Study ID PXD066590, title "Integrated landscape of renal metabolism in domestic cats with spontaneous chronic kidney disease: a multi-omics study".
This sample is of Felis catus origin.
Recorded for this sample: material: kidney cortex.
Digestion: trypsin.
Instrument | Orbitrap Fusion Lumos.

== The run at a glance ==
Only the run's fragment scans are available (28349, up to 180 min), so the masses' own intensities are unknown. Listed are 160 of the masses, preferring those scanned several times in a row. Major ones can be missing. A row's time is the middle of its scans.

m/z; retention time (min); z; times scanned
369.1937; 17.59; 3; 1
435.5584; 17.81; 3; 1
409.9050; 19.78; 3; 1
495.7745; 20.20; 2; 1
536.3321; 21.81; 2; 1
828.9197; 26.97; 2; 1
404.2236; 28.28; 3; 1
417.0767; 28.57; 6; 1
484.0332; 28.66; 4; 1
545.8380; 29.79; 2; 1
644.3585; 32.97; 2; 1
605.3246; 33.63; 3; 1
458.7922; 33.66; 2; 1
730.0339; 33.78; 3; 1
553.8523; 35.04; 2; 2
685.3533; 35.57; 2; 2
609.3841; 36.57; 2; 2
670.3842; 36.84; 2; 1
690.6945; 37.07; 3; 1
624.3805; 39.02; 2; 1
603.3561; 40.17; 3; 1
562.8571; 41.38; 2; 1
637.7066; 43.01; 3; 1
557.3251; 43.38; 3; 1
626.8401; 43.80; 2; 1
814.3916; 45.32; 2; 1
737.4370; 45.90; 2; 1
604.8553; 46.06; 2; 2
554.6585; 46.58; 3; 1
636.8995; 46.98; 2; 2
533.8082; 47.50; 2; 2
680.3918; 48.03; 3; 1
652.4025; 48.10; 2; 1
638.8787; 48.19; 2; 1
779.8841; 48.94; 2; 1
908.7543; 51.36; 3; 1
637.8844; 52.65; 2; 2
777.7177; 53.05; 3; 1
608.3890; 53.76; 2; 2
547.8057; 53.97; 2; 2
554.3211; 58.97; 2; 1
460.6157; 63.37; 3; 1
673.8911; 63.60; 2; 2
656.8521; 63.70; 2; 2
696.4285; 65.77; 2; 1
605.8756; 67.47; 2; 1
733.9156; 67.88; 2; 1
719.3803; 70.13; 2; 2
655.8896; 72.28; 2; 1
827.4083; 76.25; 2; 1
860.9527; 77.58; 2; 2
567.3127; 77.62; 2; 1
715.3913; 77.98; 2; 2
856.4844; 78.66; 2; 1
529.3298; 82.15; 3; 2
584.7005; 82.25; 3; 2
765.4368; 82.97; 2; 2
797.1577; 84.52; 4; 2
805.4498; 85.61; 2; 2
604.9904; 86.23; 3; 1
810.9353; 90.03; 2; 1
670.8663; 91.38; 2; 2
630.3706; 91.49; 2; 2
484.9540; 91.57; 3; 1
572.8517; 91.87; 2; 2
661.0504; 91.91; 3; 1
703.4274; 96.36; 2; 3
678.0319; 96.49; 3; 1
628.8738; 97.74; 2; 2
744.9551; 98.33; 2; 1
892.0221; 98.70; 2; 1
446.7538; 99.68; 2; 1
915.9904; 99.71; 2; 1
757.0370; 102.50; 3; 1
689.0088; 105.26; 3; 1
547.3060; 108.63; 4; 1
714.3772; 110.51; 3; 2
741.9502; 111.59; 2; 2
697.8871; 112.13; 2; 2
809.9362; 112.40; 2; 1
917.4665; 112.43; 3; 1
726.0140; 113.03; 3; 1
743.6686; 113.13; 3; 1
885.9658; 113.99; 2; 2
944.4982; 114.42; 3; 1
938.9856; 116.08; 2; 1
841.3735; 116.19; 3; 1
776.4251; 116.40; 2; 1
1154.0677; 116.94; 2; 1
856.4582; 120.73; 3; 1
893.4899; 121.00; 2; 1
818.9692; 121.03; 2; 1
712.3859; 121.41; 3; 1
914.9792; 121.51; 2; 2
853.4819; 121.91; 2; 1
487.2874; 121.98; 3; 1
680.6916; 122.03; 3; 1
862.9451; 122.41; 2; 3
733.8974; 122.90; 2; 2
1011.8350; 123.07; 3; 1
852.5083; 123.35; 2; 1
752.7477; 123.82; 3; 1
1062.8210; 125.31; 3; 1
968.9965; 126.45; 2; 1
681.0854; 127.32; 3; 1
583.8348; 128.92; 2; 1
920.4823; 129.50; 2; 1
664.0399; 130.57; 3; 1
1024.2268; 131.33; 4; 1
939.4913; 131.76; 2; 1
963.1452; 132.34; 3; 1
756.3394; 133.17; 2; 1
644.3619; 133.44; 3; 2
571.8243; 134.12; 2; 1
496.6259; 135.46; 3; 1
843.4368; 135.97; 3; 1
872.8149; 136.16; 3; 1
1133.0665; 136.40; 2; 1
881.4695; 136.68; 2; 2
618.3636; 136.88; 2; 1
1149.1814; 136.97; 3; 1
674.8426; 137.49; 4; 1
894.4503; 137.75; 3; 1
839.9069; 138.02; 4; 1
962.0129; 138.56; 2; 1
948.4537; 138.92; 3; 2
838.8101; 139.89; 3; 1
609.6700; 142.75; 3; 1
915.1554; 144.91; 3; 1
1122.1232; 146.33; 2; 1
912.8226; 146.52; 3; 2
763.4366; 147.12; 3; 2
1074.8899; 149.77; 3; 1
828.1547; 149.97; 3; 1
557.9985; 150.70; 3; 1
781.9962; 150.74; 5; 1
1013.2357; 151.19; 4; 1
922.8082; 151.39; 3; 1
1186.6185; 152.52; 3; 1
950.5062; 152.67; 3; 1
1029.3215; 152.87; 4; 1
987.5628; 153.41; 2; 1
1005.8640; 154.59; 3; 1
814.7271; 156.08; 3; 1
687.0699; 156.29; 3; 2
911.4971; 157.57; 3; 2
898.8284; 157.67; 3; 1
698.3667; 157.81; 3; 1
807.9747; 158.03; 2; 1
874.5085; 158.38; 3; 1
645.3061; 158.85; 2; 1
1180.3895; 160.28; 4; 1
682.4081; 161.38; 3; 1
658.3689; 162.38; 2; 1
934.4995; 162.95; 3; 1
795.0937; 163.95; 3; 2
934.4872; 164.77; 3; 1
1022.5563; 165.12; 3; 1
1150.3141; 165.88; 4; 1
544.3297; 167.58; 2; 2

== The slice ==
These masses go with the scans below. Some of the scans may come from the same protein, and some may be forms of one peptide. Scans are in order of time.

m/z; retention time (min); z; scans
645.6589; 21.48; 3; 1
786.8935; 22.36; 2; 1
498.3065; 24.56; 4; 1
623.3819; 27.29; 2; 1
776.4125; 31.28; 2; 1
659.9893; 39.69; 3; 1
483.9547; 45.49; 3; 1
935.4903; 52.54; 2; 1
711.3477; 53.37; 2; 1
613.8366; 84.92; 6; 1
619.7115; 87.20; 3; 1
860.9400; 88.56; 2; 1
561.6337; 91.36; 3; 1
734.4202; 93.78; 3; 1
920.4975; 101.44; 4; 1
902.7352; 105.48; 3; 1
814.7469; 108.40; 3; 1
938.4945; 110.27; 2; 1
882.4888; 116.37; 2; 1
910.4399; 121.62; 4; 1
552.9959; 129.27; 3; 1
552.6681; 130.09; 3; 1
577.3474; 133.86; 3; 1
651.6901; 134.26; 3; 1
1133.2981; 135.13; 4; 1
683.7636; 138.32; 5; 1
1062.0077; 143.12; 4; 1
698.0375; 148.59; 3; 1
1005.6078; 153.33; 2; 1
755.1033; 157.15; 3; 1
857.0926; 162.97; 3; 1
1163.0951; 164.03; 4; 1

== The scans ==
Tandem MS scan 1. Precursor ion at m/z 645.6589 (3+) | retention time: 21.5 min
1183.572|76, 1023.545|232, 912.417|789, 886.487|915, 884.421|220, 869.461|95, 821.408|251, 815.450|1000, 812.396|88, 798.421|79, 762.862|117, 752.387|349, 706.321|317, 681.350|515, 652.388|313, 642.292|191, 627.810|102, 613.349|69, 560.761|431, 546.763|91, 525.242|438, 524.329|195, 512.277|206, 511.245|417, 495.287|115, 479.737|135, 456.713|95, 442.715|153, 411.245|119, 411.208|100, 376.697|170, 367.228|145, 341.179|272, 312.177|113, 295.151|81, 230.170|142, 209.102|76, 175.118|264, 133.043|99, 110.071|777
Ranked matches:
* [TMT6plex]-HQADAC[Carbamidomethyl]HAYQIVHR (99%)
Source protein: Legumain (LGMN, A0ABI7XKC3)
Explained peaks:
| m/z | ion |
|---|---|
| 110.071 | immonium H |
| 133.043 | immonium C(cam) |
| 175.118 | y_1 |
| 209.102 | int. HA |
| 230.170 | whole tag |
| 295.151 | y_2-NH3 |
| 312.177 | y_2 |
| 341.179 | b_4(2+) |
| 367.228 | b_1 |
| 376.697 | b_5(2+) |
| 411.245 | y_3 |
| 456.713 | b_6(2+) |
| 495.287 | b_2 |
| 512.277 | y_8(2+) |
| 524.329 | y_4 |
| 525.242 | b_7(2+) |
| 560.761 | b_8(2+) |
| 627.810 | y_10(2+) |
| 642.292 | b_9(2+) |
| 652.388 | y_5 |
| 681.350 | b_4 |
| 706.321 | b_10(2+) |
| 752.387 | b_5 |
| 762.862 | b_11(2+) |
| 798.421 | y_6-NH3 |
| 812.396 | b_12(2+) |
| 815.450 | y_6 |
| 869.461 | y_7-NH3 |
| 884.421 | a_6 |
| 886.487 | y_7 |
| 912.417 | b_6 |
| 1023.545 | y_8 |
| 1183.572 | y_9 |

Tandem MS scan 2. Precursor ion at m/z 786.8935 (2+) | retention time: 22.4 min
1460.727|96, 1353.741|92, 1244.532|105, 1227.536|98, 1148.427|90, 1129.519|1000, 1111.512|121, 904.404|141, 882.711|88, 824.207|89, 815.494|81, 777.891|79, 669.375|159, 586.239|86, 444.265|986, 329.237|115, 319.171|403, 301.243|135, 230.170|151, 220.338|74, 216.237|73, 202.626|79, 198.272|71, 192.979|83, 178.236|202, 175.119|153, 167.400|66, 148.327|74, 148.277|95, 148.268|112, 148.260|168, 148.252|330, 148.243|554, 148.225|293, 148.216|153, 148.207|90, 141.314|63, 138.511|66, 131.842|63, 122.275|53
Ranked matches:
* [TMT6plex]-VDPQPQSTGDGSR (90%)
Source protein: Trans-golgi network protein 2 (EPS15L1, A0ABI7W0I8)
Explained peaks:
| m/z | ion |
|---|---|
| 175.119 | y_1 |
| 230.170 | whole tag |
| 301.243 | a_1 |
| 319.171 | y_3 |
| 329.237 | b_1 |
| 444.265 | b_2 |
| 669.375 | b_4 |
| 777.891 | p-H2O(2+) |
| 904.404 | y_9 |
| 1111.512 | y_11-H2O |
| 1129.519 | y_11 |

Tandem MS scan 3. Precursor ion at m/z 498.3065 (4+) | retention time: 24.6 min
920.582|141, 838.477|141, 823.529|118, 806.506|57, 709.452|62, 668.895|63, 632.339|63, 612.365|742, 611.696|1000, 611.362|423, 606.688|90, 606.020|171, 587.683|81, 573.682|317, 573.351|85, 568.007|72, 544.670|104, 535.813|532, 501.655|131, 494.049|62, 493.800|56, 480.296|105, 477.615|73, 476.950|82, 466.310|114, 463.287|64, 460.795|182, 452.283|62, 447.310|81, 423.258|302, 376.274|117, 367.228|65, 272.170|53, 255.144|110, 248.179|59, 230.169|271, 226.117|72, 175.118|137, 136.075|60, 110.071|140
Ranked matches:
* [TMT6plex]-EEK[TMT6plex]PQPPPK[TMT6plex]PR (99%)
Source protein: Hydroxysteroid dehydrogenase-like protein 2 (HSDL2, A0ABI7WY11)
Explained peaks:
| m/z | ion |
|---|---|
| 175.118 | y_1 |
| 230.169 | whole tag |
| 255.144 | y_2-NH3 |
| 272.170 | y_2 |
| 423.258 | b_3(2+) |
| 452.283 | y_6-NH3(2+) |
| 460.795 | y_6(2+) |
| 493.800 | p-H2O(4+) |
| 494.049 | p-NH3(4+) |
| 501.655 | y_9(3+) |
| 535.813 | b_5(2+) |
| 544.670 | y_10(3+) |
| 573.351 | y_8(2+) |
| 573.682 | b_9(3+) |
| 709.452 | y_4-NH3 |
| 806.506 | y_5-NH3 |
| 823.529 | y_5 |
| 920.582 | y_6 |

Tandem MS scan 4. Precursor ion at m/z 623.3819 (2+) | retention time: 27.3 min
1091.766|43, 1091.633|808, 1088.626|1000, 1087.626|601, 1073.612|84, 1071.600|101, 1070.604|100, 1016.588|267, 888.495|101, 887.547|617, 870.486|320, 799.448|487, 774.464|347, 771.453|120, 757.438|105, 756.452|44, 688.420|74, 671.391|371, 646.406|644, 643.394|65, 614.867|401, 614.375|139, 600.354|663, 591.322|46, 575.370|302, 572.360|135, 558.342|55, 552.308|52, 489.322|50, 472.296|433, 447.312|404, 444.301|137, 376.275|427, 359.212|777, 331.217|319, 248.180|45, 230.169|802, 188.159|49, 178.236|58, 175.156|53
Ranked matches:
* [TMT6plex]-ELQAQAK[TMT6plex] (99%)
Source protein: Apolipoprotein A-II (APOA2, A0ABI7XX38)
Explained peaks:
| m/z | ion |
|---|---|
| 230.169 | whole tag |
| 331.217 | a_1 |
| 359.212 | b_1 |
| 376.275 | y_1 |
| 444.301 | a_2 |
| 447.312 | y_2 |
| 472.296 | b_2 |
| 558.342 | y_3-NH3 |
| 572.360 | a_3 |
| 575.370 | y_3 |
| 600.354 | b_3 |
| 614.375 | p-H2O(2+) |
| 614.867 | p-NH3(2+) |
| 643.394 | a_4 |
| 646.406 | y_4 |
| 671.391 | b_4 |
| 757.438 | y_5-NH3 |
| 771.453 | a_5 |
| 774.464 | y_5 |
| 799.448 | b_5 |
| 870.486 | b_6 |
| 887.547 | y_6 |

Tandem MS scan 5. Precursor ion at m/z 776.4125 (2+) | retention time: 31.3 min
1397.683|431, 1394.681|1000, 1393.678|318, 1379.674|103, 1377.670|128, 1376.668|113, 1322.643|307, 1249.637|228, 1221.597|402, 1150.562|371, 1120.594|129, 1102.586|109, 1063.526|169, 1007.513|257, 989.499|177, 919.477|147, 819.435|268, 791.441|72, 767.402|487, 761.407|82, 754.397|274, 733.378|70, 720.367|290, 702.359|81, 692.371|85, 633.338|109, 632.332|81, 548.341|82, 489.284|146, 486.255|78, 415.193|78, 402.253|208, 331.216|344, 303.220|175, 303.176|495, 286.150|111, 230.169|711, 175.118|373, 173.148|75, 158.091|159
Ranked matches:
* [TMT6plex]-TASGSSVTSLEGAR (99%)
Source protein: N-myc downstream-regulated gene 1 protein (NDRG1, A0ABI7WCY6)
Explained peaks:
| m/z | ion |
|---|---|
| 158.091 | y_1-NH3 |
| 175.118 | y_1 |
| 230.169 | whole tag |
| 286.150 | y_3-NH3 |
| 303.176 | y_3 |
| 303.220 | a_1 |
| 331.216 | b_1 |
| 402.253 | b_2 |
| 415.193 | y_4-NH3 |
| 489.284 | b_3 |
| 632.332 | y_6 |
| 633.338 | b_5 |
| 692.371 | a_6 |
| 702.359 | b_6-H2O |
| 720.367 | b_6 |
| 733.378 | y_7 |
| 767.402 | p-H2O(2+) |
| 791.441 | a_7 |
| 819.435 | b_7 |
| 919.477 | y_9 |
| 989.499 | b_9-H2O |
| 1007.513 | b_9 |
| 1063.526 | y_11 |
| 1102.586 | b_10-H2O |
| 1120.594 | b_10 |
| 1150.562 | y_12 |
| 1221.597 | y_13 |
| 1249.637 | b_11 |

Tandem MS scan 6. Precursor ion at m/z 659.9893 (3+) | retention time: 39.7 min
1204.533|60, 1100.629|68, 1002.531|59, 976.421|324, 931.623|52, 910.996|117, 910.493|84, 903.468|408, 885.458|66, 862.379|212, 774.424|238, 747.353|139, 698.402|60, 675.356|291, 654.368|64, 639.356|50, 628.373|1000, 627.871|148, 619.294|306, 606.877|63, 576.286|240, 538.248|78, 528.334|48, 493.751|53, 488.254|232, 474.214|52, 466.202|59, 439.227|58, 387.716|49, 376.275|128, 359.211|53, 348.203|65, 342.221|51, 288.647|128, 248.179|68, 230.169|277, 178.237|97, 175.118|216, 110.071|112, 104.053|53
Ranked matches:
* [TMT6plex]-EEMQN[Deamidated]NVEVVHTYR (95%)
Source protein: N-myc downstream-regulated gene 1 protein (NDRG1, A0ABI7WCY6)
Explained peaks:
| m/z | ion |
|---|---|
| 104.053 | immonium M |
| 110.071 | immonium H |
| 175.118 | y_1 |
| 230.169 | whole tag |
| 288.647 | y_4(2+) |
| 359.211 | b_1 |
| 387.716 | y_6(2+) |
| 439.227 | y_3 |
| 488.254 | b_2 |
| 576.286 | y_4 |
| 619.294 | b_3 |
| 675.356 | y_5 |
| 747.353 | b_4 |
| 774.424 | y_6 |
| 862.379 | b_5 |
| 885.458 | y_7-H2O |
| 903.468 | y_7 |
| 976.421 | b_6 |
| 1002.531 | y_8 |
| 1204.533 | b_8 |

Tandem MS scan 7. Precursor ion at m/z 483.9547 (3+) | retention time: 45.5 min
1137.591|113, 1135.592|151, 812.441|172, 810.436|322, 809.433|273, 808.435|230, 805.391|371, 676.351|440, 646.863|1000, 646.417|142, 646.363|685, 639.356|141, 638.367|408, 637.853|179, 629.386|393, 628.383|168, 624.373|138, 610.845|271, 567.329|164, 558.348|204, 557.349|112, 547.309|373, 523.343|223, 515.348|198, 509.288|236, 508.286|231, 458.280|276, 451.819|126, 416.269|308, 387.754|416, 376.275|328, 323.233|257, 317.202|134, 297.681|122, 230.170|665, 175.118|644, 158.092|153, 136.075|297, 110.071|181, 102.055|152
Ranked matches:
* [TMT6plex]-SVMEELK[TMT6plex]R (99%)
Source protein: Mago homolog B, exon junction complex subunit (MAGOHB, A0ABI7YFL0)
Explained peaks:
| m/z | ion |
|---|---|
| 102.055 | immonium E |
| 158.092 | y_1-NH3 |
| 175.118 | y_1 |
| 230.170 | whole tag |
| 317.202 | b_1 |
| 323.233 | y_3(2+) |
| 387.754 | y_4(2+) |
| 416.269 | b_2 |
| 515.348 | y_2-NH3 |
| 547.309 | b_3 |
| 567.329 | y_7(2+) |
| 638.367 | b_7(2+) |
| 676.351 | b_4 |
| 805.391 | b_5 |

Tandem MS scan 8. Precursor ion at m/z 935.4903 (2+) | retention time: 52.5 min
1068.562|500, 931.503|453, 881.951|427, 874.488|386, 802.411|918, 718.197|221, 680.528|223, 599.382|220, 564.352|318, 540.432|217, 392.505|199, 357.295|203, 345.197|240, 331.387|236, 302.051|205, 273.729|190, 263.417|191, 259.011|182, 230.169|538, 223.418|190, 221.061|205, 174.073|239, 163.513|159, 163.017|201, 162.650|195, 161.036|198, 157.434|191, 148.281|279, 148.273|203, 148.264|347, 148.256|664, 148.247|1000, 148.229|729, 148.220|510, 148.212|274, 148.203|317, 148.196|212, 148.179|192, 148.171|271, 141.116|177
Ranked matches:
* [TMT6plex]-DLTQDHGFYTSK[TMT6plex] (90%)
Source protein: Dihydropyrimidine dehydrogenase [NADP(+)] (DPYD, A0ABI7YEE6)
Explained peaks:
| m/z | ion |
|---|---|
| 230.169 | whole tag |
| 345.197 | b_1 |
| 564.352 | y_3 |
| 802.411 | b_5 |
| 874.488 | y_5 |
| 931.503 | y_6 |
| 1068.562 | y_7 |

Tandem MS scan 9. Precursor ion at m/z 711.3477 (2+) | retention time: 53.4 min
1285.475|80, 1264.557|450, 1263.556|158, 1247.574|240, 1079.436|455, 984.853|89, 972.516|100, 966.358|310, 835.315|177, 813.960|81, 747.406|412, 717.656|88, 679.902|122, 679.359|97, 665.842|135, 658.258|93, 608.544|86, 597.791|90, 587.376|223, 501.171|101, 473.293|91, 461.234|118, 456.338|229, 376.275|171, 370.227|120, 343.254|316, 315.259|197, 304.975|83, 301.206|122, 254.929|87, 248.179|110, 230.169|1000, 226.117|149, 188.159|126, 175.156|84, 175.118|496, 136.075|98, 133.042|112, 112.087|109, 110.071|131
Ranked matches:
* [TMT6plex]-IIMC[Carbamidomethyl]PQC[Carbamidomethyl]DR (99%)
Source protein: Anoctamin (ANO6, A0ABI8AKQ5)
Explained peaks:
| m/z | ion |
|---|---|
| 112.087 | immonium R-NH3 |
| 133.042 | immonium C(cam) |
| 175.118 | y_1 |
| 226.117 | int. PQ |
| 230.169 | whole tag |
| 315.259 | a_1 |
| 343.254 | b_1 |
| 456.338 | b_2 |
| 501.171 | int. PQC[Carbamidomethyl]D |
| 587.376 | b_3 |
| 658.258 | y_5-NH3 |
| 747.406 | b_4 |
| 835.315 | y_6 |
| 966.358 | y_7 |
| 972.516 | b_6 |
| 1079.436 | y_8 |
| 1247.574 | b_8 |

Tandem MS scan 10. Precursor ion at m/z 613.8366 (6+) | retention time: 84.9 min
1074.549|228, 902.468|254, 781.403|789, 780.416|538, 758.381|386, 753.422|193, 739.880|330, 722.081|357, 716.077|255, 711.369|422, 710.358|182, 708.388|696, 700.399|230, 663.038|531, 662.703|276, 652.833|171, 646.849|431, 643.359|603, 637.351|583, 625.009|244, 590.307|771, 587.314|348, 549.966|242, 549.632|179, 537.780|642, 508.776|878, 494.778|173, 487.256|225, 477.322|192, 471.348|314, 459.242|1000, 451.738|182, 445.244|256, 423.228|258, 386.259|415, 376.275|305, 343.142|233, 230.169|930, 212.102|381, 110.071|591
Ranked matches:
* [TMT6plex]-ALNDHHVYLEGTLLK[TMT6plex]PNMVTAGHAC[Carbamidomethyl]TK[TMT6plex] (99%)
Source protein: Fructose-bisphosphate aldolase (ALDOB, A0ABI7WN22)
Explained peaks:
| m/z | ion |
|---|---|
| 110.071 | immonium H |
| 212.102 | int. PN |
| 230.169 | whole tag |
| 343.142 | int. PNM |
| 376.275 | y_1 |
| 423.228 | y_5(2+) |
| 451.738 | y_6(2+) |
| 459.242 | b_6(2+) |
| 471.348 | int. LK[TMT6plex] |
| 477.322 | y_2 |
| 487.256 | y_7(2+) |
| 508.776 | b_7(2+) |
| 537.780 | y_8(2+) |
| 587.314 | y_9(2+) |
| 590.307 | b_8(2+) |
| 625.009 | y_13(3+) |
| 637.351 | y_3 |
| 643.359 | b_4 |
| 646.849 | b_9(2+) |
| 652.833 | y_10(2+) |
| 662.703 | y_14(3+) |
| 663.038 | y_14(3+) 13C |
| 700.399 | y_15(3+) |
| 708.388 | y_4 |
| 711.369 | b_10(2+) |
| 739.880 | b_11(2+) |
| 758.381 | y_12(2+) |
| 780.416 | b_5 |
| 781.403 | b_12-H2O(2+) |
| 902.468 | y_6 |
| 1074.549 | y_8 |

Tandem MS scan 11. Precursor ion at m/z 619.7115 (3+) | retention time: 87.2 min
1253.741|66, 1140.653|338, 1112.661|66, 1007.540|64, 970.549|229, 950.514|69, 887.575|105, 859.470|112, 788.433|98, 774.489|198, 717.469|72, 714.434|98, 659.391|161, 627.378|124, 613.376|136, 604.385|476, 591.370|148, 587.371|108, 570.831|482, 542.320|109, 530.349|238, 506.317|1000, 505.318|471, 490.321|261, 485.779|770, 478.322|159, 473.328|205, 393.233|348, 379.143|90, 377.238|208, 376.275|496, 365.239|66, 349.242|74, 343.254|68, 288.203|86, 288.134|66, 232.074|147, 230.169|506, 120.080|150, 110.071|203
Ranked matches:
* [TMT6plex]-RVLAEGDLGIVEK[TMT6plex] (99%)
Source protein: 3'(2'),5'-bisphosphate nucleotidase 1 (BPNT1, A0ABI7W311)
Explained peaks:
| m/z | ion |
|---|---|
| 230.169 | whole tag |
| 376.275 | y_1 |
| 485.779 | b_7(2+) |
| 505.318 | y_2 |
| 542.320 | b_8(2+) |
| 570.831 | b_9(2+) |
| 604.385 | y_3 |
| 627.378 | b_10(2+) |
| 717.469 | y_4 |
| 774.489 | y_5 |
| 887.575 | y_6 |
| 970.549 | b_7 |
| 1112.661 | a_9 |
| 1140.653 | b_9 |
| 1253.741 | b_10 |

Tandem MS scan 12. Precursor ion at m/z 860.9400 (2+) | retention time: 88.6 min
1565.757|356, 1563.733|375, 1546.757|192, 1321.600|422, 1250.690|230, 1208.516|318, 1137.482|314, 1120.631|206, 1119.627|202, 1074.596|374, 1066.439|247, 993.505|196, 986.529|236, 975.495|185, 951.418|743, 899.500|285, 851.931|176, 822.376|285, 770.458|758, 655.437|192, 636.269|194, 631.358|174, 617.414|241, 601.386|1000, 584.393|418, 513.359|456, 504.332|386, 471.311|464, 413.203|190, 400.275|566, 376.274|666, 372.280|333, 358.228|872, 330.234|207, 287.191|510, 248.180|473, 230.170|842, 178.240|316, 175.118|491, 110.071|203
Ranked matches:
* [TMT6plex]-GILAADESVGTMGN[Deamidated]R (98%)
Source protein: Fructose-bisphosphate aldolase (ALDOB, A0ABI7WN22)
Explained peaks:
| m/z | ion |
|---|---|
| 175.118 | y_1 |
| 230.170 | whole tag |
| 287.191 | b_1 |
| 372.280 | a_2 |
| 400.275 | b_2 |
| 513.359 | b_3 |
| 584.393 | b_4 |
| 636.269 | y_6 |
| 655.437 | b_5 |
| 770.458 | b_6 |
| 822.376 | y_8 |
| 851.931 | p-H2O(2+) |
| 899.500 | b_7 |
| 951.418 | y_9 |
| 986.529 | b_8 |
| 1066.439 | y_10 |
| 1137.482 | y_11 |
| 1208.516 | y_12 |
| 1321.600 | y_13 |
| 1546.757 | b_14 |

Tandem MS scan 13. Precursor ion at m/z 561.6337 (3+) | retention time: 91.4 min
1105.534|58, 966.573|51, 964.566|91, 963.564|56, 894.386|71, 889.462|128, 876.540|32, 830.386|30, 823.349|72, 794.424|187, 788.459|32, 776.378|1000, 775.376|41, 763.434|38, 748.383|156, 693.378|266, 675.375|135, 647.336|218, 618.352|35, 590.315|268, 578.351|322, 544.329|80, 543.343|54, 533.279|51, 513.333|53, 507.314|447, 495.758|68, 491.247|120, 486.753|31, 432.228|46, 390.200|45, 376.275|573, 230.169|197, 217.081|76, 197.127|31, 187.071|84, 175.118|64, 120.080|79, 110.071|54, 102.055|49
Ranked matches:
* [TMT6plex]-C[Carbamidomethyl]TVGEITDAMK[TMT6plex] (99%)
Source protein: Methylmalonyl-CoA mutase, mitochondrial (MMUT, A0ABI7YG47)
Explained peaks:
| m/z | ion |
|---|---|
| 102.055 | immonium E |
| 187.071 | int. GE |
| 217.081 | int. TD |
| 230.169 | whole tag |
| 376.275 | y_1 |
| 390.200 | b_1 |
| 491.247 | b_2 |
| 507.314 | y_2 |
| 578.351 | y_3 |
| 590.315 | b_3 |
| 647.336 | b_4 |
| 693.378 | y_4 |
| 748.383 | a_5 |
| 776.378 | b_5 |
| 794.424 | y_5 |
| 889.462 | b_6 |
| 1105.534 | b_8 |

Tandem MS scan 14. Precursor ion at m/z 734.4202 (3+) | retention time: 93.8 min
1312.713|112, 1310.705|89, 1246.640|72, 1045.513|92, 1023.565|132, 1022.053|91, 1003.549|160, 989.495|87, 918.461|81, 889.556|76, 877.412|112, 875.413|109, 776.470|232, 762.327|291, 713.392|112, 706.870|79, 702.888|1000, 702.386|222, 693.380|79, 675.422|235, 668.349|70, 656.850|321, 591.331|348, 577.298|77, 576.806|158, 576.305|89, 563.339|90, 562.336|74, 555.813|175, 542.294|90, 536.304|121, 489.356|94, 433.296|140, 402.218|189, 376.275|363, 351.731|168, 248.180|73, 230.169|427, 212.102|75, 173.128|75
Ranked matches:
* [TMT6plex]-K[TMT6plex]DYTSGAMLTGELK[TMT6plex] (99%)
Source protein: Tryptophan--tRNA ligase, cytoplasmic (WARS1, A0ABI7XNA1)
Explained peaks:
| m/z | ion |
|---|---|
| 230.169 | whole tag |
| 351.731 | b_2(2+) |
| 376.275 | y_1 |
| 489.356 | y_2 |
| 555.813 | b_6(2+) |
| 591.331 | b_7(2+) |
| 656.850 | b_8(2+) |
| 675.422 | y_4 |
| 713.392 | b_9(2+) |
| 776.470 | y_5 |
| 889.556 | y_6 |

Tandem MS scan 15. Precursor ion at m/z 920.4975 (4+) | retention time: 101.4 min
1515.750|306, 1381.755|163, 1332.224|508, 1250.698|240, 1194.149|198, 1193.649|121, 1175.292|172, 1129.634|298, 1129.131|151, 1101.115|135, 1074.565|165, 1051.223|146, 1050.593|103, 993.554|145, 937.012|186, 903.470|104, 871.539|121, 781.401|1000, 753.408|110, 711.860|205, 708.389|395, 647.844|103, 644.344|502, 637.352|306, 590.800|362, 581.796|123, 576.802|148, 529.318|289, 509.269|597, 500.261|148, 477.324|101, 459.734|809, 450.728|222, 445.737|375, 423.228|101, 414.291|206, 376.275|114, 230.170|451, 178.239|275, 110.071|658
Against scan 10, the neutral mass is about 0.98 Da heavier. Recurring here: that scan's y_1, y_2, y_3, y_4, y_5(2+) and y_8. Shifted by that mass, divided by the ion's charge: scan 10's b_4 to 644.344, b_5 to 781.401, b_6(2+) to 459.734, b_7(2+) to 509.269, b_8(2+) to 590.800.
Ranked matches:
* [TMT6plex]-ALN[Deamidated]DHHVYLEGTLLK[TMT6plex]PNMVTAGHAC[Carbamidomethyl]TK[TMT6plex] (99%)
Source protein: Fructose-bisphosphate aldolase (ALDOB, A0ABI7WN22)
Explained peaks:
| m/z | ion |
|---|---|
| 110.071 | immonium H |
| 230.170 | whole tag |
| 376.275 | y_1 |
| 414.291 | b_2 |
| 423.228 | y_5(2+) |
| 450.728 | b_6-H2O(2+) |
| 459.734 | b_6(2+) |
| 477.324 | y_2 |
| 500.261 | b_7-H2O(2+) |
| 509.269 | b_7(2+) |
| 529.318 | b_3 |
| 581.796 | b_8-H2O(2+) |
| 590.800 | b_8(2+) |
| 637.352 | y_3 |
| 644.344 | b_4 |
| 708.389 | y_4 |
| 711.860 | b_10(2+) |
| 753.408 | a_5 |
| 781.401 | b_5 |
| 937.012 | y_13(2+) |
| 993.554 | y_14(2+) |
| 1074.565 | y_8 |
| 1129.131 | y_17(2+) |
| 1129.634 | y_17(2+) 13C |
| 1193.649 | y_18(2+) |
| 1194.149 | y_18(2+) 13C |
| 1515.750 | y_12 |

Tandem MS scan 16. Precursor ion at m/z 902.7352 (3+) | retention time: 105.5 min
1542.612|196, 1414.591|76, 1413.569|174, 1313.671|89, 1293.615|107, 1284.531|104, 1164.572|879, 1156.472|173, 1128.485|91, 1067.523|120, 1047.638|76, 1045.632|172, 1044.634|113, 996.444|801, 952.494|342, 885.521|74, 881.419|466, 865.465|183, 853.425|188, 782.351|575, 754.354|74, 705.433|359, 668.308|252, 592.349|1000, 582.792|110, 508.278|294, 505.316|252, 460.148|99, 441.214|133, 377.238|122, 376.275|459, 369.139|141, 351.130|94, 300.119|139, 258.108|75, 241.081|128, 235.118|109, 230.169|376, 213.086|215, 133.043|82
Ranked matches:
* [TMT6plex]-FMC[Carbamidomethyl]NVDC[Carbamidomethyl]QEEPDSC[Carbamidomethyl]ISEK[TMT6plex] (99%)
Source protein: Alpha-galactosidase (GLA, A0ABI7Y955)
Explained peaks:
| m/z | ion |
|---|---|
| 133.043 | immonium C(cam) |
| 213.086 | int. PD |
| 230.169 | whole tag |
| 258.108 | int. QE |
| 300.119 | int. PDS |
| 376.275 | y_1 |
| 377.238 | b_1 |
| 460.148 | int. PDSC[Carbamidomethyl] |
| 505.316 | y_2 |
| 508.278 | b_2 |
| 582.792 | y_8(2+) |
| 592.349 | y_3 |
| 668.308 | b_3 |
| 705.433 | y_4 |
| 754.354 | a_4 |
| 782.351 | b_4 |
| 853.425 | a_5 |
| 865.465 | y_5 |
| 881.419 | b_5 |
| 952.494 | y_6 |
| 996.444 | b_6 |
| 1067.523 | y_7 |
| 1128.485 | a_7 |
| 1156.472 | b_7 |
| 1164.572 | y_8 |
| 1284.531 | b_8 |
| 1293.615 | y_9 |
| 1413.569 | b_9 |
| 1542.612 | b_10 |

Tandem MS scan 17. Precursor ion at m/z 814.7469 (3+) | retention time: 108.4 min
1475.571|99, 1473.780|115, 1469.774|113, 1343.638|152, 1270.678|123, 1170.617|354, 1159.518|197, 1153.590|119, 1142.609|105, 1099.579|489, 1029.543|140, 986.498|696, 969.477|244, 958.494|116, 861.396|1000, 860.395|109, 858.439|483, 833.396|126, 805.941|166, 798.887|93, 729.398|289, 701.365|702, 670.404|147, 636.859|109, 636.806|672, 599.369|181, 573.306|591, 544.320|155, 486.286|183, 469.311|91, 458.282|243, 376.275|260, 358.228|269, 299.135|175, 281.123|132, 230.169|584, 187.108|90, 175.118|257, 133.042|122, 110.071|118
Ranked matches:
* [TMT6plex]-IDN[Deamidated]QC[Carbamidomethyl]PSNLAIQENANALAR (99%)
Source protein: Fructose-bisphosphate aldolase (ALDOB, A0ABI7WN22)
Explained peaks:
| m/z | ion |
|---|---|
| 133.042 | immonium C(cam) |
| 175.118 | y_1 |
| 230.169 | whole tag |
| 281.123 | int. PSN-H2O |
| 299.135 | int. PSN |
| 458.282 | b_2 |
| 544.320 | y_5 |
| 573.306 | b_3 |
| 701.365 | b_4 |
| 729.398 | y_7 |
| 833.396 | a_5 |
| 858.439 | y_8 |
| 861.396 | b_5 |
| 969.477 | y_9-NH3 |
| 986.498 | y_9 |
| 1099.579 | y_10 |
| 1153.590 | y_11-NH3 |
| 1159.518 | b_8 |
| 1170.617 | y_11 |
| 1343.638 | b_10 |

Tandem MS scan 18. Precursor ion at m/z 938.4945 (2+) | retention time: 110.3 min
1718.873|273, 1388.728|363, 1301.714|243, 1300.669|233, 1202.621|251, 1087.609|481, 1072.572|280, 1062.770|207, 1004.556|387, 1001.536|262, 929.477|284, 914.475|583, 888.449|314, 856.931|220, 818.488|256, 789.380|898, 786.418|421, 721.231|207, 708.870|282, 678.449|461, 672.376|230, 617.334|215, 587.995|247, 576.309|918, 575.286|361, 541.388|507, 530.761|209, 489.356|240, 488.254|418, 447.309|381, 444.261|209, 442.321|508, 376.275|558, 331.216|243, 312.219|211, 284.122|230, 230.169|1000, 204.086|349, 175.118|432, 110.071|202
Ranked matches:
* [TMT6plex]-EESVDVLAIDNTSVR (99%)
Source protein: Methylmalonyl-CoA mutase, mitochondrial (MMUT, A0ABI7YG47)
Explained peaks:
| m/z | ion |
|---|---|
| 175.118 | y_1 |
| 230.169 | whole tag |
| 331.216 | a_1 |
| 488.254 | b_2 |
| 575.286 | b_3 |
| 576.309 | y_5 |
| 789.380 | b_5 |
| 888.449 | b_6 |
| 1001.536 | b_7 |
| 1072.572 | b_8 |
| 1087.609 | y_10 |
| 1300.669 | b_10 |
| 1301.714 | y_12 |
| 1388.728 | y_13 |

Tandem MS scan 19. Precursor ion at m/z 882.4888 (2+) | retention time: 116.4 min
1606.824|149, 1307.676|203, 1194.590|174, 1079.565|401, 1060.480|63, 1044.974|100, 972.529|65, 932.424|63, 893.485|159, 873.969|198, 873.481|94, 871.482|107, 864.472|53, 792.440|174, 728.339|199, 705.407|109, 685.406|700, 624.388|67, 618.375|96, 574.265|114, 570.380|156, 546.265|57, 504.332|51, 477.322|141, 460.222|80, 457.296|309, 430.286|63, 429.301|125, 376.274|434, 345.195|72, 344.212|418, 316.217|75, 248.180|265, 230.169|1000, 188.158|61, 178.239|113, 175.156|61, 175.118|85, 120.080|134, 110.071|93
Ranked matches:
* [TMT6plex]-NILDWTSSNQK[TMT6plex] (99%)
Source protein: Alpha-galactosidase (GLA, A0ABI7Y955)
Explained peaks:
| m/z | ion |
|---|---|
| 230.169 | whole tag |
| 316.217 | a_1 |
| 344.212 | b_1 |
| 376.274 | y_1 |
| 429.301 | a_2 |
| 457.296 | b_2 |
| 504.332 | y_2 |
| 570.380 | b_3 |
| 618.375 | y_3 |
| 685.406 | b_4 |
| 705.407 | y_4 |
| 792.440 | y_5 |
| 871.482 | b_5 |
| 873.481 | p-H2O(2+) |
| 873.969 | p-NH3(2+) |
| 893.485 | y_6 |
| 972.529 | b_6 |
| 1079.565 | y_7 |
| 1194.590 | y_8 |
| 1307.676 | y_9 |

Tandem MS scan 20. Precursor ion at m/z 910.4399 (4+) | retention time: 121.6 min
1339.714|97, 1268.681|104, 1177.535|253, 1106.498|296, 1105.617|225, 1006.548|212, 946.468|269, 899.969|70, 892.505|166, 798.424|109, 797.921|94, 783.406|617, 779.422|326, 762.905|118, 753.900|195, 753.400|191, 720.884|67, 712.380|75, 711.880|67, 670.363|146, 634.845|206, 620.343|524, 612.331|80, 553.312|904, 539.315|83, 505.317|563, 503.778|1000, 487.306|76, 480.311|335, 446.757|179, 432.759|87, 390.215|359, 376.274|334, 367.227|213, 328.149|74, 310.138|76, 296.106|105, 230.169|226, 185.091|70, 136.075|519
Ranked matches:
* [TMT6plex]-HLPSDINVYATTAANPTESSYAC[Carbamidomethyl]YYDEK[TMT6plex] (99%)
Source protein: Legumain (LGMN, A0ABI7XKC3)
Explained peaks:
| m/z | ion |
|---|---|
| 136.075 | immonium Y |
| 185.091 | int. PS |
| 230.169 | whole tag |
| 310.138 | int. PTE-H2O |
| 328.149 | int. PTE |
| 367.227 | b_1 |
| 376.274 | y_1 |
| 390.215 | b_5(2+) |
| 446.757 | b_6(2+) |
| 480.311 | b_2 |
| 487.306 | y_2-H2O |
| 503.778 | b_7(2+) |
| 505.317 | y_2 |
| 553.312 | b_8(2+) |
| 620.343 | y_3 |
| 634.845 | b_9(2+) |
| 670.363 | b_10(2+) |
| 711.880 | b_11-H2O(2+) |
| 712.380 | b_11-H2O(2+) 13C |
| 720.884 | b_11(2+) |
| 779.422 | b_5 |
| 783.406 | y_4 |
| 797.921 | b_13-H2O(2+) |
| 798.424 | b_13-H2O(2+) 13C |
| 892.505 | b_6 |
| 946.468 | y_5 |
| 1006.548 | b_7 |
| 1105.617 | b_8 |
| 1106.498 | y_6 |
| 1177.535 | y_7 |
| 1268.681 | b_9 |
| 1339.714 | b_10 |

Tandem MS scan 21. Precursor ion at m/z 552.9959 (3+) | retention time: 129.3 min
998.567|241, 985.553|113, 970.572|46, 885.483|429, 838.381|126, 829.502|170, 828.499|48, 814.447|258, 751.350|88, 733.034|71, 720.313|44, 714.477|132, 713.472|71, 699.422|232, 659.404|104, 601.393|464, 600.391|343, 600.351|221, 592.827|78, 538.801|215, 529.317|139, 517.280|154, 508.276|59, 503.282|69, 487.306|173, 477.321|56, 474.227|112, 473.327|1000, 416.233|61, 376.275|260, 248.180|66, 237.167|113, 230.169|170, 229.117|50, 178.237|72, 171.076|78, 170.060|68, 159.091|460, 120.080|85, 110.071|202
Ranked matches:
* [TMT6plex]-GEIAVN[Deamidated]ALWPK[TMT6plex] (99%)
Source protein: Hydroxysteroid dehydrogenase-like protein 2 (HSDL2, A0ABI7WY11)
Explained peaks:
| m/z | ion |
|---|---|
| 159.091 | immonium W |
| 230.169 | whole tag |
| 237.167 | y_2(2+) |
| 376.275 | y_1 |
| 416.233 | b_2 |
| 473.327 | y_2 |
| 529.317 | b_3 |
| 600.351 | b_4 |
| 659.404 | y_3 |
| 699.422 | b_5 |
| 814.447 | b_6 |
| 885.483 | b_7 |
| 970.572 | a_8 |
| 998.567 | b_8 |

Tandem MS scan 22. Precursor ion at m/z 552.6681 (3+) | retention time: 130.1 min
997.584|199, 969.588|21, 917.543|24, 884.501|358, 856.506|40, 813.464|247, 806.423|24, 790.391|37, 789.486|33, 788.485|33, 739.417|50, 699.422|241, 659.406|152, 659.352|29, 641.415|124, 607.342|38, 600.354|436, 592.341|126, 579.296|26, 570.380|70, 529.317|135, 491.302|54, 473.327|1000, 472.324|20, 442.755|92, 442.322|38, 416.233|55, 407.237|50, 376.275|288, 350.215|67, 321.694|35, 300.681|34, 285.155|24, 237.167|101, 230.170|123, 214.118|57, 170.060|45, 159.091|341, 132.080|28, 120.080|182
Compared with scan 21, the neutral mass is about 0.98 Da lighter. Shared peaks include that scan's b_2, b_3, b_4, b_5, y_1, y_2, y_2(2+) and y_3. Shifted by that mass: scan 21's b_6 to 813.464, b_7 to 884.501, b_8 to 997.584.
Ranked matches:
* [TMT6plex]-GEIAVNALWPK[TMT6plex] (99%)
Source protein: Hydroxysteroid dehydrogenase-like protein 2 (HSDL2, A0ABI7WY11)
Explained peaks:
| m/z | ion |
|---|---|
| 159.091 | immonium W |
| 214.118 | int. VN |
| 230.170 | whole tag |
| 237.167 | y_2(2+) |
| 285.155 | int. AVN |
| 321.694 | y_3-NH3(2+) |
| 376.275 | y_1 |
| 416.233 | b_2 |
| 473.327 | y_2 |
| 529.317 | b_3 |
| 600.354 | b_4 |
| 659.406 | y_3 |
| 699.422 | b_5 |
| 813.464 | b_6 |
| 856.506 | a_7 |
| 884.501 | b_7 |
| 969.588 | a_8 |
| 997.584 | b_8 |

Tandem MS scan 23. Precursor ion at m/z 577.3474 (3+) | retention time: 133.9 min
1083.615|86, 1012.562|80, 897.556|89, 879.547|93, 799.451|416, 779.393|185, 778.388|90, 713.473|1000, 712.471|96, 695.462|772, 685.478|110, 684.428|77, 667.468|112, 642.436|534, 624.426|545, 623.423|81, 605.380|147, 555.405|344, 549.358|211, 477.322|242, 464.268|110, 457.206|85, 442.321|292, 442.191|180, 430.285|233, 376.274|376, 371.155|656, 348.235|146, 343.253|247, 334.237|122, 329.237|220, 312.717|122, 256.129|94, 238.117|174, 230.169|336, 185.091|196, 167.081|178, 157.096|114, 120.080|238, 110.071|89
Ranked matches:
* [TMT6plex]-LPPFDVNLQTK[TMT6plex] (99%)
Source protein: Mannosyltransferase (ALG12, A0ABI7YPC2)
Explained peaks:
| m/z | ion |
|---|---|
| 120.080 | immonium F |
| 230.169 | whole tag |
| 343.253 | b_1 |
| 376.274 | y_1 |
| 477.322 | y_2 |
| 605.380 | y_3 |
| 684.428 | b_4 |
| 799.451 | b_5 |
| 1012.562 | b_7 |

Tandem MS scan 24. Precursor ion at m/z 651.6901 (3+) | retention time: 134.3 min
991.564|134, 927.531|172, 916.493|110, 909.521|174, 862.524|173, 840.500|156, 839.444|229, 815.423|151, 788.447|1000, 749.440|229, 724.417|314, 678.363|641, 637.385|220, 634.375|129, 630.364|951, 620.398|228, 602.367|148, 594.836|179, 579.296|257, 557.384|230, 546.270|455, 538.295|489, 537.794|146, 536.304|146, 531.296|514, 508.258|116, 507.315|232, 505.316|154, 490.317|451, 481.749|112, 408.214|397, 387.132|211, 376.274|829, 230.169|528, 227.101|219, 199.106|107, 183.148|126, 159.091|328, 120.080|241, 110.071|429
Ranked matches:
* [TMT6plex]-YDAVHFEIELMK[TMT6plex] (99%)
Source protein: Dihydropyrimidine dehydrogenase [NADP(+)] (DPYD, A0ABI7YEE6)
Explained peaks:
| m/z | ion |
|---|---|
| 110.071 | immonium H |
| 120.080 | immonium F |
| 230.169 | whole tag |
| 376.274 | y_1 |
| 408.214 | b_5(2+) |
| 481.749 | b_6(2+) |
| 507.315 | y_2 |
| 508.258 | b_2 |
| 546.270 | b_7(2+) |
| 579.296 | b_3 |
| 620.398 | y_3 |
| 678.363 | b_4 |
| 749.440 | y_4 |
| 815.423 | b_5 |
| 862.524 | y_5 |
| 991.564 | y_6 |

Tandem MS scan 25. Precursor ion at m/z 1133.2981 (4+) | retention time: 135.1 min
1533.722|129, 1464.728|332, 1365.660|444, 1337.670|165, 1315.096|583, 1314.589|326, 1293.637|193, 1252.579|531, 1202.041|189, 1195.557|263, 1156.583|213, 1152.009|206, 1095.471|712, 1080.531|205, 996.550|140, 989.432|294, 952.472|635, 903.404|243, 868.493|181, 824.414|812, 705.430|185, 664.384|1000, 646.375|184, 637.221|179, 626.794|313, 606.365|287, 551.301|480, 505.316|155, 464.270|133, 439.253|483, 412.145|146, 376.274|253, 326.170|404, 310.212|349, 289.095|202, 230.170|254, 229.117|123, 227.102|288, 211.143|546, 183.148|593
Ranked matches:
* [TMT6plex]-YASIC[Carbamidomethyl]QQN[Deamidated]GLVPIVEPEVLPDGDHDMEHC[Carbamidomethyl]QYVTEK[TMT6plex] (99%)
Source protein: Fructose-bisphosphate aldolase (ALDOB, A0ABI7WN22)
Explained peaks:
| m/z | ion |
|---|---|
| 183.148 | int. PI-CO |
| 211.143 | int. PI |
| 227.102 | int. EP |
| 229.117 | int. VE |
| 230.170 | whole tag |
| 289.095 | int. C[Carbamidomethyl]Q |
| 310.212 | int. LVP |
| 326.170 | int. VEP |
| 376.274 | y_1 |
| 439.253 | int. PIVE |
| 464.270 | b_2 |
| 505.316 | y_2 |
| 551.301 | b_3 |
| 606.365 | y_3 |
| 637.221 | int. PDGDHD |
| 646.375 | b_4-H2O |
| 664.384 | b_4 |
| 705.430 | y_4 |
| 824.414 | b_5 |
| 868.493 | y_5 |
| 903.404 | y_12(2+) |
| 952.472 | b_6 |
| 989.432 | y_14(2+) |
| 996.550 | y_6 |
| 1080.531 | b_7 |
| 1095.471 | y_16(2+) |
| 1152.009 | y_17(2+) |
| 1156.583 | y_7 |
| 1195.557 | b_8 |
| 1252.579 | b_9 |
| 1293.637 | y_8 |
| 1314.589 | y_20(2+) |
| 1315.096 | y_20(2+) 13C |
| 1337.670 | a_10 |
| 1365.660 | b_10 |
| 1464.728 | b_11 |
| 1533.722 | y_24(2+) |

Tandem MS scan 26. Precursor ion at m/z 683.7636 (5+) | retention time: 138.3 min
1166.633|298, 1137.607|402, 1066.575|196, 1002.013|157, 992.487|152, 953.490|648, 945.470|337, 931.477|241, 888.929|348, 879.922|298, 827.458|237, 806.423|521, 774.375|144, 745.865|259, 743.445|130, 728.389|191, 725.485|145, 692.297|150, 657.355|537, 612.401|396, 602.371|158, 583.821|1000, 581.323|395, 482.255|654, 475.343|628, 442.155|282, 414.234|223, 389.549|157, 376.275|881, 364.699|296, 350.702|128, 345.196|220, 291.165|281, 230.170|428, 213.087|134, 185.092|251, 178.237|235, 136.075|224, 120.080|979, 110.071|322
Ranked matches:
* [TMT6plex]-DHVFVYFTDHGATGILVFPNDDLHVK[TMT6plex] (99%)
Source protein: Legumain (LGMN, A0ABI7XKC3)
Explained peaks:
| m/z | ion |
|---|---|
| 110.071 | immonium H |
| 120.080 | immonium F |
| 136.075 | immonium Y |
| 230.170 | whole tag |
| 291.165 | b_3(2+) |
| 345.196 | b_1 |
| 364.699 | b_4(2+) |
| 376.275 | y_1 |
| 389.549 | y_8(3+) |
| 414.234 | b_5(2+) |
| 442.155 | int. PNDD |
| 475.343 | y_2 |
| 482.255 | b_2 |
| 581.323 | b_3 |
| 583.821 | y_8(2+) |
| 612.401 | y_3 |
| 657.355 | y_9(2+) |
| 692.297 | int. PNDDLH |
| 725.485 | y_4 |
| 728.389 | b_4 |
| 745.865 | b_10(2+) |
| 774.375 | b_11(2+) |
| 827.458 | b_5 |
| 879.922 | b_14-H2O(2+) |
| 888.929 | b_14(2+) |
| 945.470 | b_15(2+) |
| 1002.013 | b_16(2+) |
| 1166.633 | y_8 |

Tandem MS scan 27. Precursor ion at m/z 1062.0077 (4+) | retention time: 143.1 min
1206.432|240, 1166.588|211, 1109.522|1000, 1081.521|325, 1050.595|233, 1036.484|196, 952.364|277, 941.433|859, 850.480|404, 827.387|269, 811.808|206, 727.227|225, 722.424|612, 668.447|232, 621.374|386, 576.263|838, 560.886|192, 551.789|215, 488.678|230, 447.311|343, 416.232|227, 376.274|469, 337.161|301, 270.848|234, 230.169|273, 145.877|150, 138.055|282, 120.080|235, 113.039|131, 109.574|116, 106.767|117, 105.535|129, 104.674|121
Ranked matches:
* [TMT6plex]-ADC[Carbamidomethyl]PPGNPAPGNNSGLGATEAEEDFVDPWTVQTSSAK[TMT6plex] (90%)
Source protein: Tryptophan--tRNA ligase, cytoplasmic (WARS1, A0ABI7XNA1)
Explained peaks:
| m/z | ion |
|---|---|
| 120.080 | immonium F |
| 230.169 | whole tag |
| 376.274 | y_1 |
| 416.232 | b_2 |
| 447.311 | y_2 |
| 576.263 | b_3 |
| 621.374 | y_4 |
| 722.424 | y_5 |
| 827.387 | b_6 |
| 850.480 | y_6 |
| 941.433 | b_7 |
| 1050.595 | y_8 |
| 1081.521 | a_9 |
| 1109.522 | b_9 |

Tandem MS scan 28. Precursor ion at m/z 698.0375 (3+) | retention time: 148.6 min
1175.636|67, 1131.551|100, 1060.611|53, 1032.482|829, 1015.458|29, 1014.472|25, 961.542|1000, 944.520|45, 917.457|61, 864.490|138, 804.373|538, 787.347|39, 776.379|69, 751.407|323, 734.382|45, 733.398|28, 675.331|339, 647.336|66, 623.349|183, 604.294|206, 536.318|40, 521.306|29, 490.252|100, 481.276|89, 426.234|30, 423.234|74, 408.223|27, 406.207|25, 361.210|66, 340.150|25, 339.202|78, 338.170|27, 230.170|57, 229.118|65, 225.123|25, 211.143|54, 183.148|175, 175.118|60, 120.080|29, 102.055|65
Ranked matches:
* [TMT6plex]-MENAELDVPIQSIFTR (99%)
Source protein: Thrombospondin 1 (THBS1, A0ABI7YQD1)
Explained peaks:
| m/z | ion |
|---|---|
| 102.055 | immonium E |
| 120.080 | immonium F |
| 175.118 | y_1 |
| 183.148 | int. PI-CO |
| 211.143 | int. PI |
| 229.118 | int. LD |
| 230.170 | whole tag |
| 339.202 | int. PIQ |
| 361.210 | b_1 |
| 406.207 | y_3-NH3 |
| 423.234 | y_3 |
| 426.234 | int. PIQS |
| 481.276 | y_8(2+) |
| 490.252 | b_2 |
| 536.318 | y_4 |
| 604.294 | b_3 |
| 623.349 | y_5 |
| 647.336 | a_4 |
| 675.331 | b_4 |
| 733.398 | y_6-H2O |
| 734.382 | y_6-NH3 |
| 751.407 | y_6 |
| 776.379 | a_5 |
| 787.347 | b_5-NH3 |
| 804.373 | b_5 |
| 864.490 | y_7 |
| 917.457 | b_6 |
| 944.520 | y_8-NH3 |
| 961.542 | y_8 |
| 1014.472 | b_7-H2O |
| 1015.458 | b_7-NH3 |
| 1032.482 | b_7 |
| 1060.611 | y_9 |
| 1131.551 | b_8 |
| 1175.636 | y_10 |

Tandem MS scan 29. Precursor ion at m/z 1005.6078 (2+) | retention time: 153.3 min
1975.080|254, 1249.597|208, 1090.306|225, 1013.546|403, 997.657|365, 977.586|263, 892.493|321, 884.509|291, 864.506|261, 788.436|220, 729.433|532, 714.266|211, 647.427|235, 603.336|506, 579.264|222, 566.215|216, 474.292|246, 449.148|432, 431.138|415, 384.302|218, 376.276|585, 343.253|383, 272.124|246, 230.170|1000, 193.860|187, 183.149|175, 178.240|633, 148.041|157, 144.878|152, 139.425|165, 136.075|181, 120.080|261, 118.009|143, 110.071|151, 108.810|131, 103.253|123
Ranked matches:
* [TMT6plex]-LMEPALEPLAQVLK[TMT6plex] (90%)
Source protein: Malonyl-CoA:ACP transacylase (MAT) domain-containing protein (MCAT, A0ABI7ZQP1)
Explained peaks:
| m/z | ion |
|---|---|
| 230.170 | whole tag |
| 343.253 | b_1 |
| 376.276 | y_1 |
| 474.292 | b_2 |
| 603.336 | b_3 |
| 884.509 | b_6 |
| 997.657 | y_7 |
| 1013.546 | b_7 |

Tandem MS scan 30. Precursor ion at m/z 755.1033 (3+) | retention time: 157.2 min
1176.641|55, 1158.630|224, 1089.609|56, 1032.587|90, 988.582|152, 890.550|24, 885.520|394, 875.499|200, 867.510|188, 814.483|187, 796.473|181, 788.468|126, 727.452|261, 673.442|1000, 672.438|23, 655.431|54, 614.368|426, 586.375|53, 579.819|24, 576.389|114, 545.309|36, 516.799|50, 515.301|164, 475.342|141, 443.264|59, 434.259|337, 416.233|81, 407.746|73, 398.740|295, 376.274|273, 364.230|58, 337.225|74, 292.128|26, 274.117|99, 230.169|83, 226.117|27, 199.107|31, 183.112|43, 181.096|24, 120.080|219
Ranked matches:
* [TMT6plex]-ADVVISAFGSVLSDPTVK[TMT6plex] (99%)
Source protein: Dihydropyrimidine dehydrogenase [NADP(+)] (DPYD, A0ABI7YEE6)
Explained peaks:
| m/z | ion |
|---|---|
| 120.080 | immonium F |
| 181.096 | int. PT-H2O |
| 199.107 | int. PT |
| 230.169 | whole tag |
| 274.117 | int. FGS-H2O |
| 292.128 | int. FGS |
| 337.225 | y_4(2+) |
| 376.274 | y_1 |
| 416.233 | b_2 |
| 475.342 | y_2 |
| 515.301 | b_3 |
| 576.389 | y_3 |
| 586.375 | a_4 |
| 614.368 | b_4 |
| 655.431 | y_4-H2O |
| 673.442 | y_4 |
| 727.452 | b_5 |
| 788.468 | y_5 |
| 796.473 | b_6-H2O |
| 814.483 | b_6 |
| 867.510 | b_7-H2O |
| 875.499 | y_6 |
| 885.520 | b_7 |
| 988.582 | y_7 |
| 1032.587 | b_8 |
| 1089.609 | b_9 |
| 1158.630 | b_10-H2O |
| 1176.641 | b_10 |

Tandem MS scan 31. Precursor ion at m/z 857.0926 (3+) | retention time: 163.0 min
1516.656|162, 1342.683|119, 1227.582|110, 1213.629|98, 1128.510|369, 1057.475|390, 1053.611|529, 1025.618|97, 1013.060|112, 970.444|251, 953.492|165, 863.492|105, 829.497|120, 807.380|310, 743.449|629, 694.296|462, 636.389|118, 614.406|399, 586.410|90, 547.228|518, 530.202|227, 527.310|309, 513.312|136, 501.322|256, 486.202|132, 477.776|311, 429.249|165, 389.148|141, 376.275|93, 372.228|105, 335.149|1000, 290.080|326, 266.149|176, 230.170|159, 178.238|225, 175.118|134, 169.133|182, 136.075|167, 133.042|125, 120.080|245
Ranked matches:
* [TMT6plex]-TLGIENPVC[Carbamidomethyl]EVASYLFPDC[Carbamidomethyl]R (99%)
Source protein: Malonyl-CoA:ACP transacylase (MAT) domain-containing protein (MCAT, A0ABI7ZQP1)
Explained peaks:
| m/z | ion |
|---|---|
| 120.080 | immonium F |
| 133.042 | immonium C(cam) |
| 136.075 | immonium Y |
| 175.118 | y_1 |
| 230.170 | whole tag |
| 290.080 | int. C[Carbamidomethyl]E |
| 335.149 | y_2 |
| 389.148 | int. VC[Carbamidomethyl]E |
| 486.202 | int. PVC[Carbamidomethyl]E |
| 501.322 | b_3 |
| 530.202 | y_4-NH3 |
| 547.228 | y_4 |
| 586.410 | a_4 |
| 614.406 | b_4 |
| 694.296 | y_5 |
| 743.449 | b_5 |
| 807.380 | y_6 |
| 970.444 | y_7 |
| 1025.618 | a_8 |
| 1053.611 | b_8 |
| 1057.475 | y_8 |
| 1128.510 | y_9 |
| 1227.582 | y_10 |
| 1342.683 | b_10 |
| 1516.656 | y_12 |

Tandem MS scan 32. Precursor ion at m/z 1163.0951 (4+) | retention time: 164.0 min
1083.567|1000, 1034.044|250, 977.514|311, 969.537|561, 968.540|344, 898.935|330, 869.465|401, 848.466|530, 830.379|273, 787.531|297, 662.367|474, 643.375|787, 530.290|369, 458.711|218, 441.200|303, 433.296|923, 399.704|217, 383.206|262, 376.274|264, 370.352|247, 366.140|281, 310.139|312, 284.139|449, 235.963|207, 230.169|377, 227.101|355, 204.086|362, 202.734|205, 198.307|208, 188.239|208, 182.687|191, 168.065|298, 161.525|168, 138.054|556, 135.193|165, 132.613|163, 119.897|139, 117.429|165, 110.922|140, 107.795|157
Ranked matches:
* [TMT6plex]-WNLPEVDPETMQTSEPWVFAGGDIVGVANTTVESVNDGK[TMT6plex] with an M+2 precursor (75%)
* [TMT6plex]-WNLPEVDPETMQTSEPWVFAGGDIVGVAN[Deamidated]TTVESVNDGK[TMT6plex] with an M+1 precursor (10%)
* another sequence or form (15%)
Source protein: Dihydropyrimidine dehydrogenase [NADP(+)] (DPYD, A0ABI7YEE6)
Explained peaks (top candidate):
| m/z | ion |
|---|---|
| 227.101 | int. PE |
| 230.169 | whole tag |
| 284.139 | int. PW |
| 376.274 | y_1 |
| 383.206 | int. PWV |
| 433.296 | y_2 |
| 441.200 | int. PEVD |
| 530.290 | b_2 |
| 643.375 | b_3 |
| 662.367 | y_4 |
| 848.466 | y_6 |
| 869.465 | b_5 |
| 968.540 | b_6 |
| 969.537 | b_6 13C |
| 977.514 | y_7 |
| 1083.567 | b_7 |

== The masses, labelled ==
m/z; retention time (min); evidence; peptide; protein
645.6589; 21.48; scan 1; [TMT6plex]-HQADAC[Carbamidomethyl]HAYQIVHR; LGMN
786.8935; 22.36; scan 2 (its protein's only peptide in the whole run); [TMT6plex]-VDPQPQSTGDGSR; EPS15L1 (rests on one peptide)
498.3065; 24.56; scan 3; [TMT6plex]-EEK[TMT6plex]PQPPPK[TMT6plex]PR; HSDL2
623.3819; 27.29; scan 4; [TMT6plex]-ELQAQAK[TMT6plex]; APOA2
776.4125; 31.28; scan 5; [TMT6plex]-TASGSSVTSLEGAR; NDRG1
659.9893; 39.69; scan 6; [TMT6plex]-EEMQN[Deamidated]NVEVVHTYR; NDRG1
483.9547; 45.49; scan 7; [TMT6plex]-SVMEELK[TMT6plex]R; MAGOHB
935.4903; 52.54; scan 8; [TMT6plex]-DLTQDHGFYTSK[TMT6plex]; DPYD
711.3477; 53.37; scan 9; [TMT6plex]-IIMC[Carbamidomethyl]PQC[Carbamidomethyl]DR; ANO6
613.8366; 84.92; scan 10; [TMT6plex]-ALNDHHVYLEGTLLK[TMT6plex]PNMVTAGHAC[Carbamidomethyl]TK[TMT6plex]; ALDOB
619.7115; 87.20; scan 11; [TMT6plex]-RVLAEGDLGIVEK[TMT6plex]; BPNT1
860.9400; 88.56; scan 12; [TMT6plex]-GILAADESVGTMGN[Deamidated]R; ALDOB
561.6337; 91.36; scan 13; [TMT6plex]-C[Carbamidomethyl]TVGEITDAMK[TMT6plex]; MMUT
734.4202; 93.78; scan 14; [TMT6plex]-K[TMT6plex]DYTSGAMLTGELK[TMT6plex]; WARS1
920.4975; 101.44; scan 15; [TMT6plex]-ALN[Deamidated]DHHVYLEGTLLK[TMT6plex]PNMVTAGHAC[Carbamidomethyl]TK[TMT6plex]; ALDOB
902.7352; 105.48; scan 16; [TMT6plex]-FMC[Carbamidomethyl]NVDC[Carbamidomethyl]QEEPDSC[Carbamidomethyl]ISEK[TMT6plex]; GLA
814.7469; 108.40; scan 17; [TMT6plex]-IDN[Deamidated]QC[Carbamidomethyl]PSNLAIQENANALAR; ALDOB
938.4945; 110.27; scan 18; [TMT6plex]-EESVDVLAIDNTSVR; MMUT
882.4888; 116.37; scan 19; [TMT6plex]-NILDWTSSNQK[TMT6plex]; GLA
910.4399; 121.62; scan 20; [TMT6plex]-HLPSDINVYATTAANPTESSYAC[Carbamidomethyl]YYDEK[TMT6plex]; LGMN
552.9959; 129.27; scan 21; [TMT6plex]-GEIAVN[Deamidated]ALWPK[TMT6plex]; HSDL2
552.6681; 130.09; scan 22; [TMT6plex]-GEIAVNALWPK[TMT6plex]; HSDL2
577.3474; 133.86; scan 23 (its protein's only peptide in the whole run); [TMT6plex]-LPPFDVNLQTK[TMT6plex]; ALG12 (rests on one peptide)
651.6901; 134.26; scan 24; [TMT6plex]-YDAVHFEIELMK[TMT6plex]; DPYD
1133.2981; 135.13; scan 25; [TMT6plex]-YASIC[Carbamidomethyl]QQN[Deamidated]GLVPIVEPEVLPDGDHDMEHC[Carbamidomethyl]QYVTEK[TMT6plex]; ALDOB
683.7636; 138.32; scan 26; [TMT6plex]-DHVFVYFTDHGATGILVFPNDDLHVK[TMT6plex]; LGMN
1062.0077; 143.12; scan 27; [TMT6plex]-ADC[Carbamidomethyl]PPGNPAPGNNSGLGATEAEEDFVDPWTVQTSSAK[TMT6plex]; WARS1
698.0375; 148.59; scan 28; [TMT6plex]-MENAELDVPIQSIFTR; THBS1
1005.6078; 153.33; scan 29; [TMT6plex]-LMEPALEPLAQVLK[TMT6plex]; MCAT
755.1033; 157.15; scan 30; [TMT6plex]-ADVVISAFGSVLSDPTVK[TMT6plex]; DPYD
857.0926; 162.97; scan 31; [TMT6plex]-TLGIENPVC[Carbamidomethyl]EVASYLFPDC[Carbamidomethyl]R; MCAT
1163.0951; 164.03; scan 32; [TMT6plex]-WNLPEVDPETMQTSEPWVFAGGDIVGVANTTVESVNDGK[TMT6plex] with an M+2 precursor (uncertain); DPYD

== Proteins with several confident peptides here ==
- Scans 1, 20 and 26: 3 peptides of Legumain (LGMN, A0ABI7XKC3). These scans cover residues 45-58, 139-164 and 197-224 of its 433 residues.
- Scans 3, 21 and 22: 2 peptides of Hydroxysteroid dehydrogenase-like protein 2 (HSDL2, A0ABI7WY11). These scans cover residues 188-198 and 296-306 of its 418 residues.
- Scans 5 and 6: 2 peptides of N-myc downstream-regulated gene 1 protein (NDRG1, A0ABI7WCY6). These scans cover residues 248-261 and 377-390 of its 433 residues.
- Scans 8, 24, 30 and 32: 4 peptides of Dihydropyrimidine dehydrogenase [NADP(+)] (DPYD, A0ABI7YEE6). These scans cover residues 238-249, 296-307, 431-448 and 459-497 of its 1045 residues.
- Scans 10, 12, 15, 17 and 25: 4 peptides of Fructose-bisphosphate aldolase (ALDOB, A0ABI7WN22). These scans cover residues 57-71, 182-236 and 244-270 of its 392 residues.
- Scans 13 and 18: 2 peptides of Methylmalonyl-CoA mutase, mitochondrial (MMUT, A0ABI7YG47). These scans cover residues 497-511 and 560-570 of its 769 residues.
- Scans 14 and 27: 2 peptides of Tryptophan--tRNA ligase, cytoplasmic (WARS1, A0ABI7XNA1). These scans cover residues 65-101 and 423-436 of its 476 residues.
- Scans 16 and 19: 2 peptides of Alpha-galactosidase (GLA, A0ABI7Y955). These scans cover residues 55-72 and 246-256 of its 425 residues.
- Scans 29 and 31: 2 peptides of Malonyl-CoA:ACP transacylase (MAT) domain-containing protein (MCAT, A0ABI7ZQP1). These scans cover residues 217-236 and 273-286 of its 389 residues.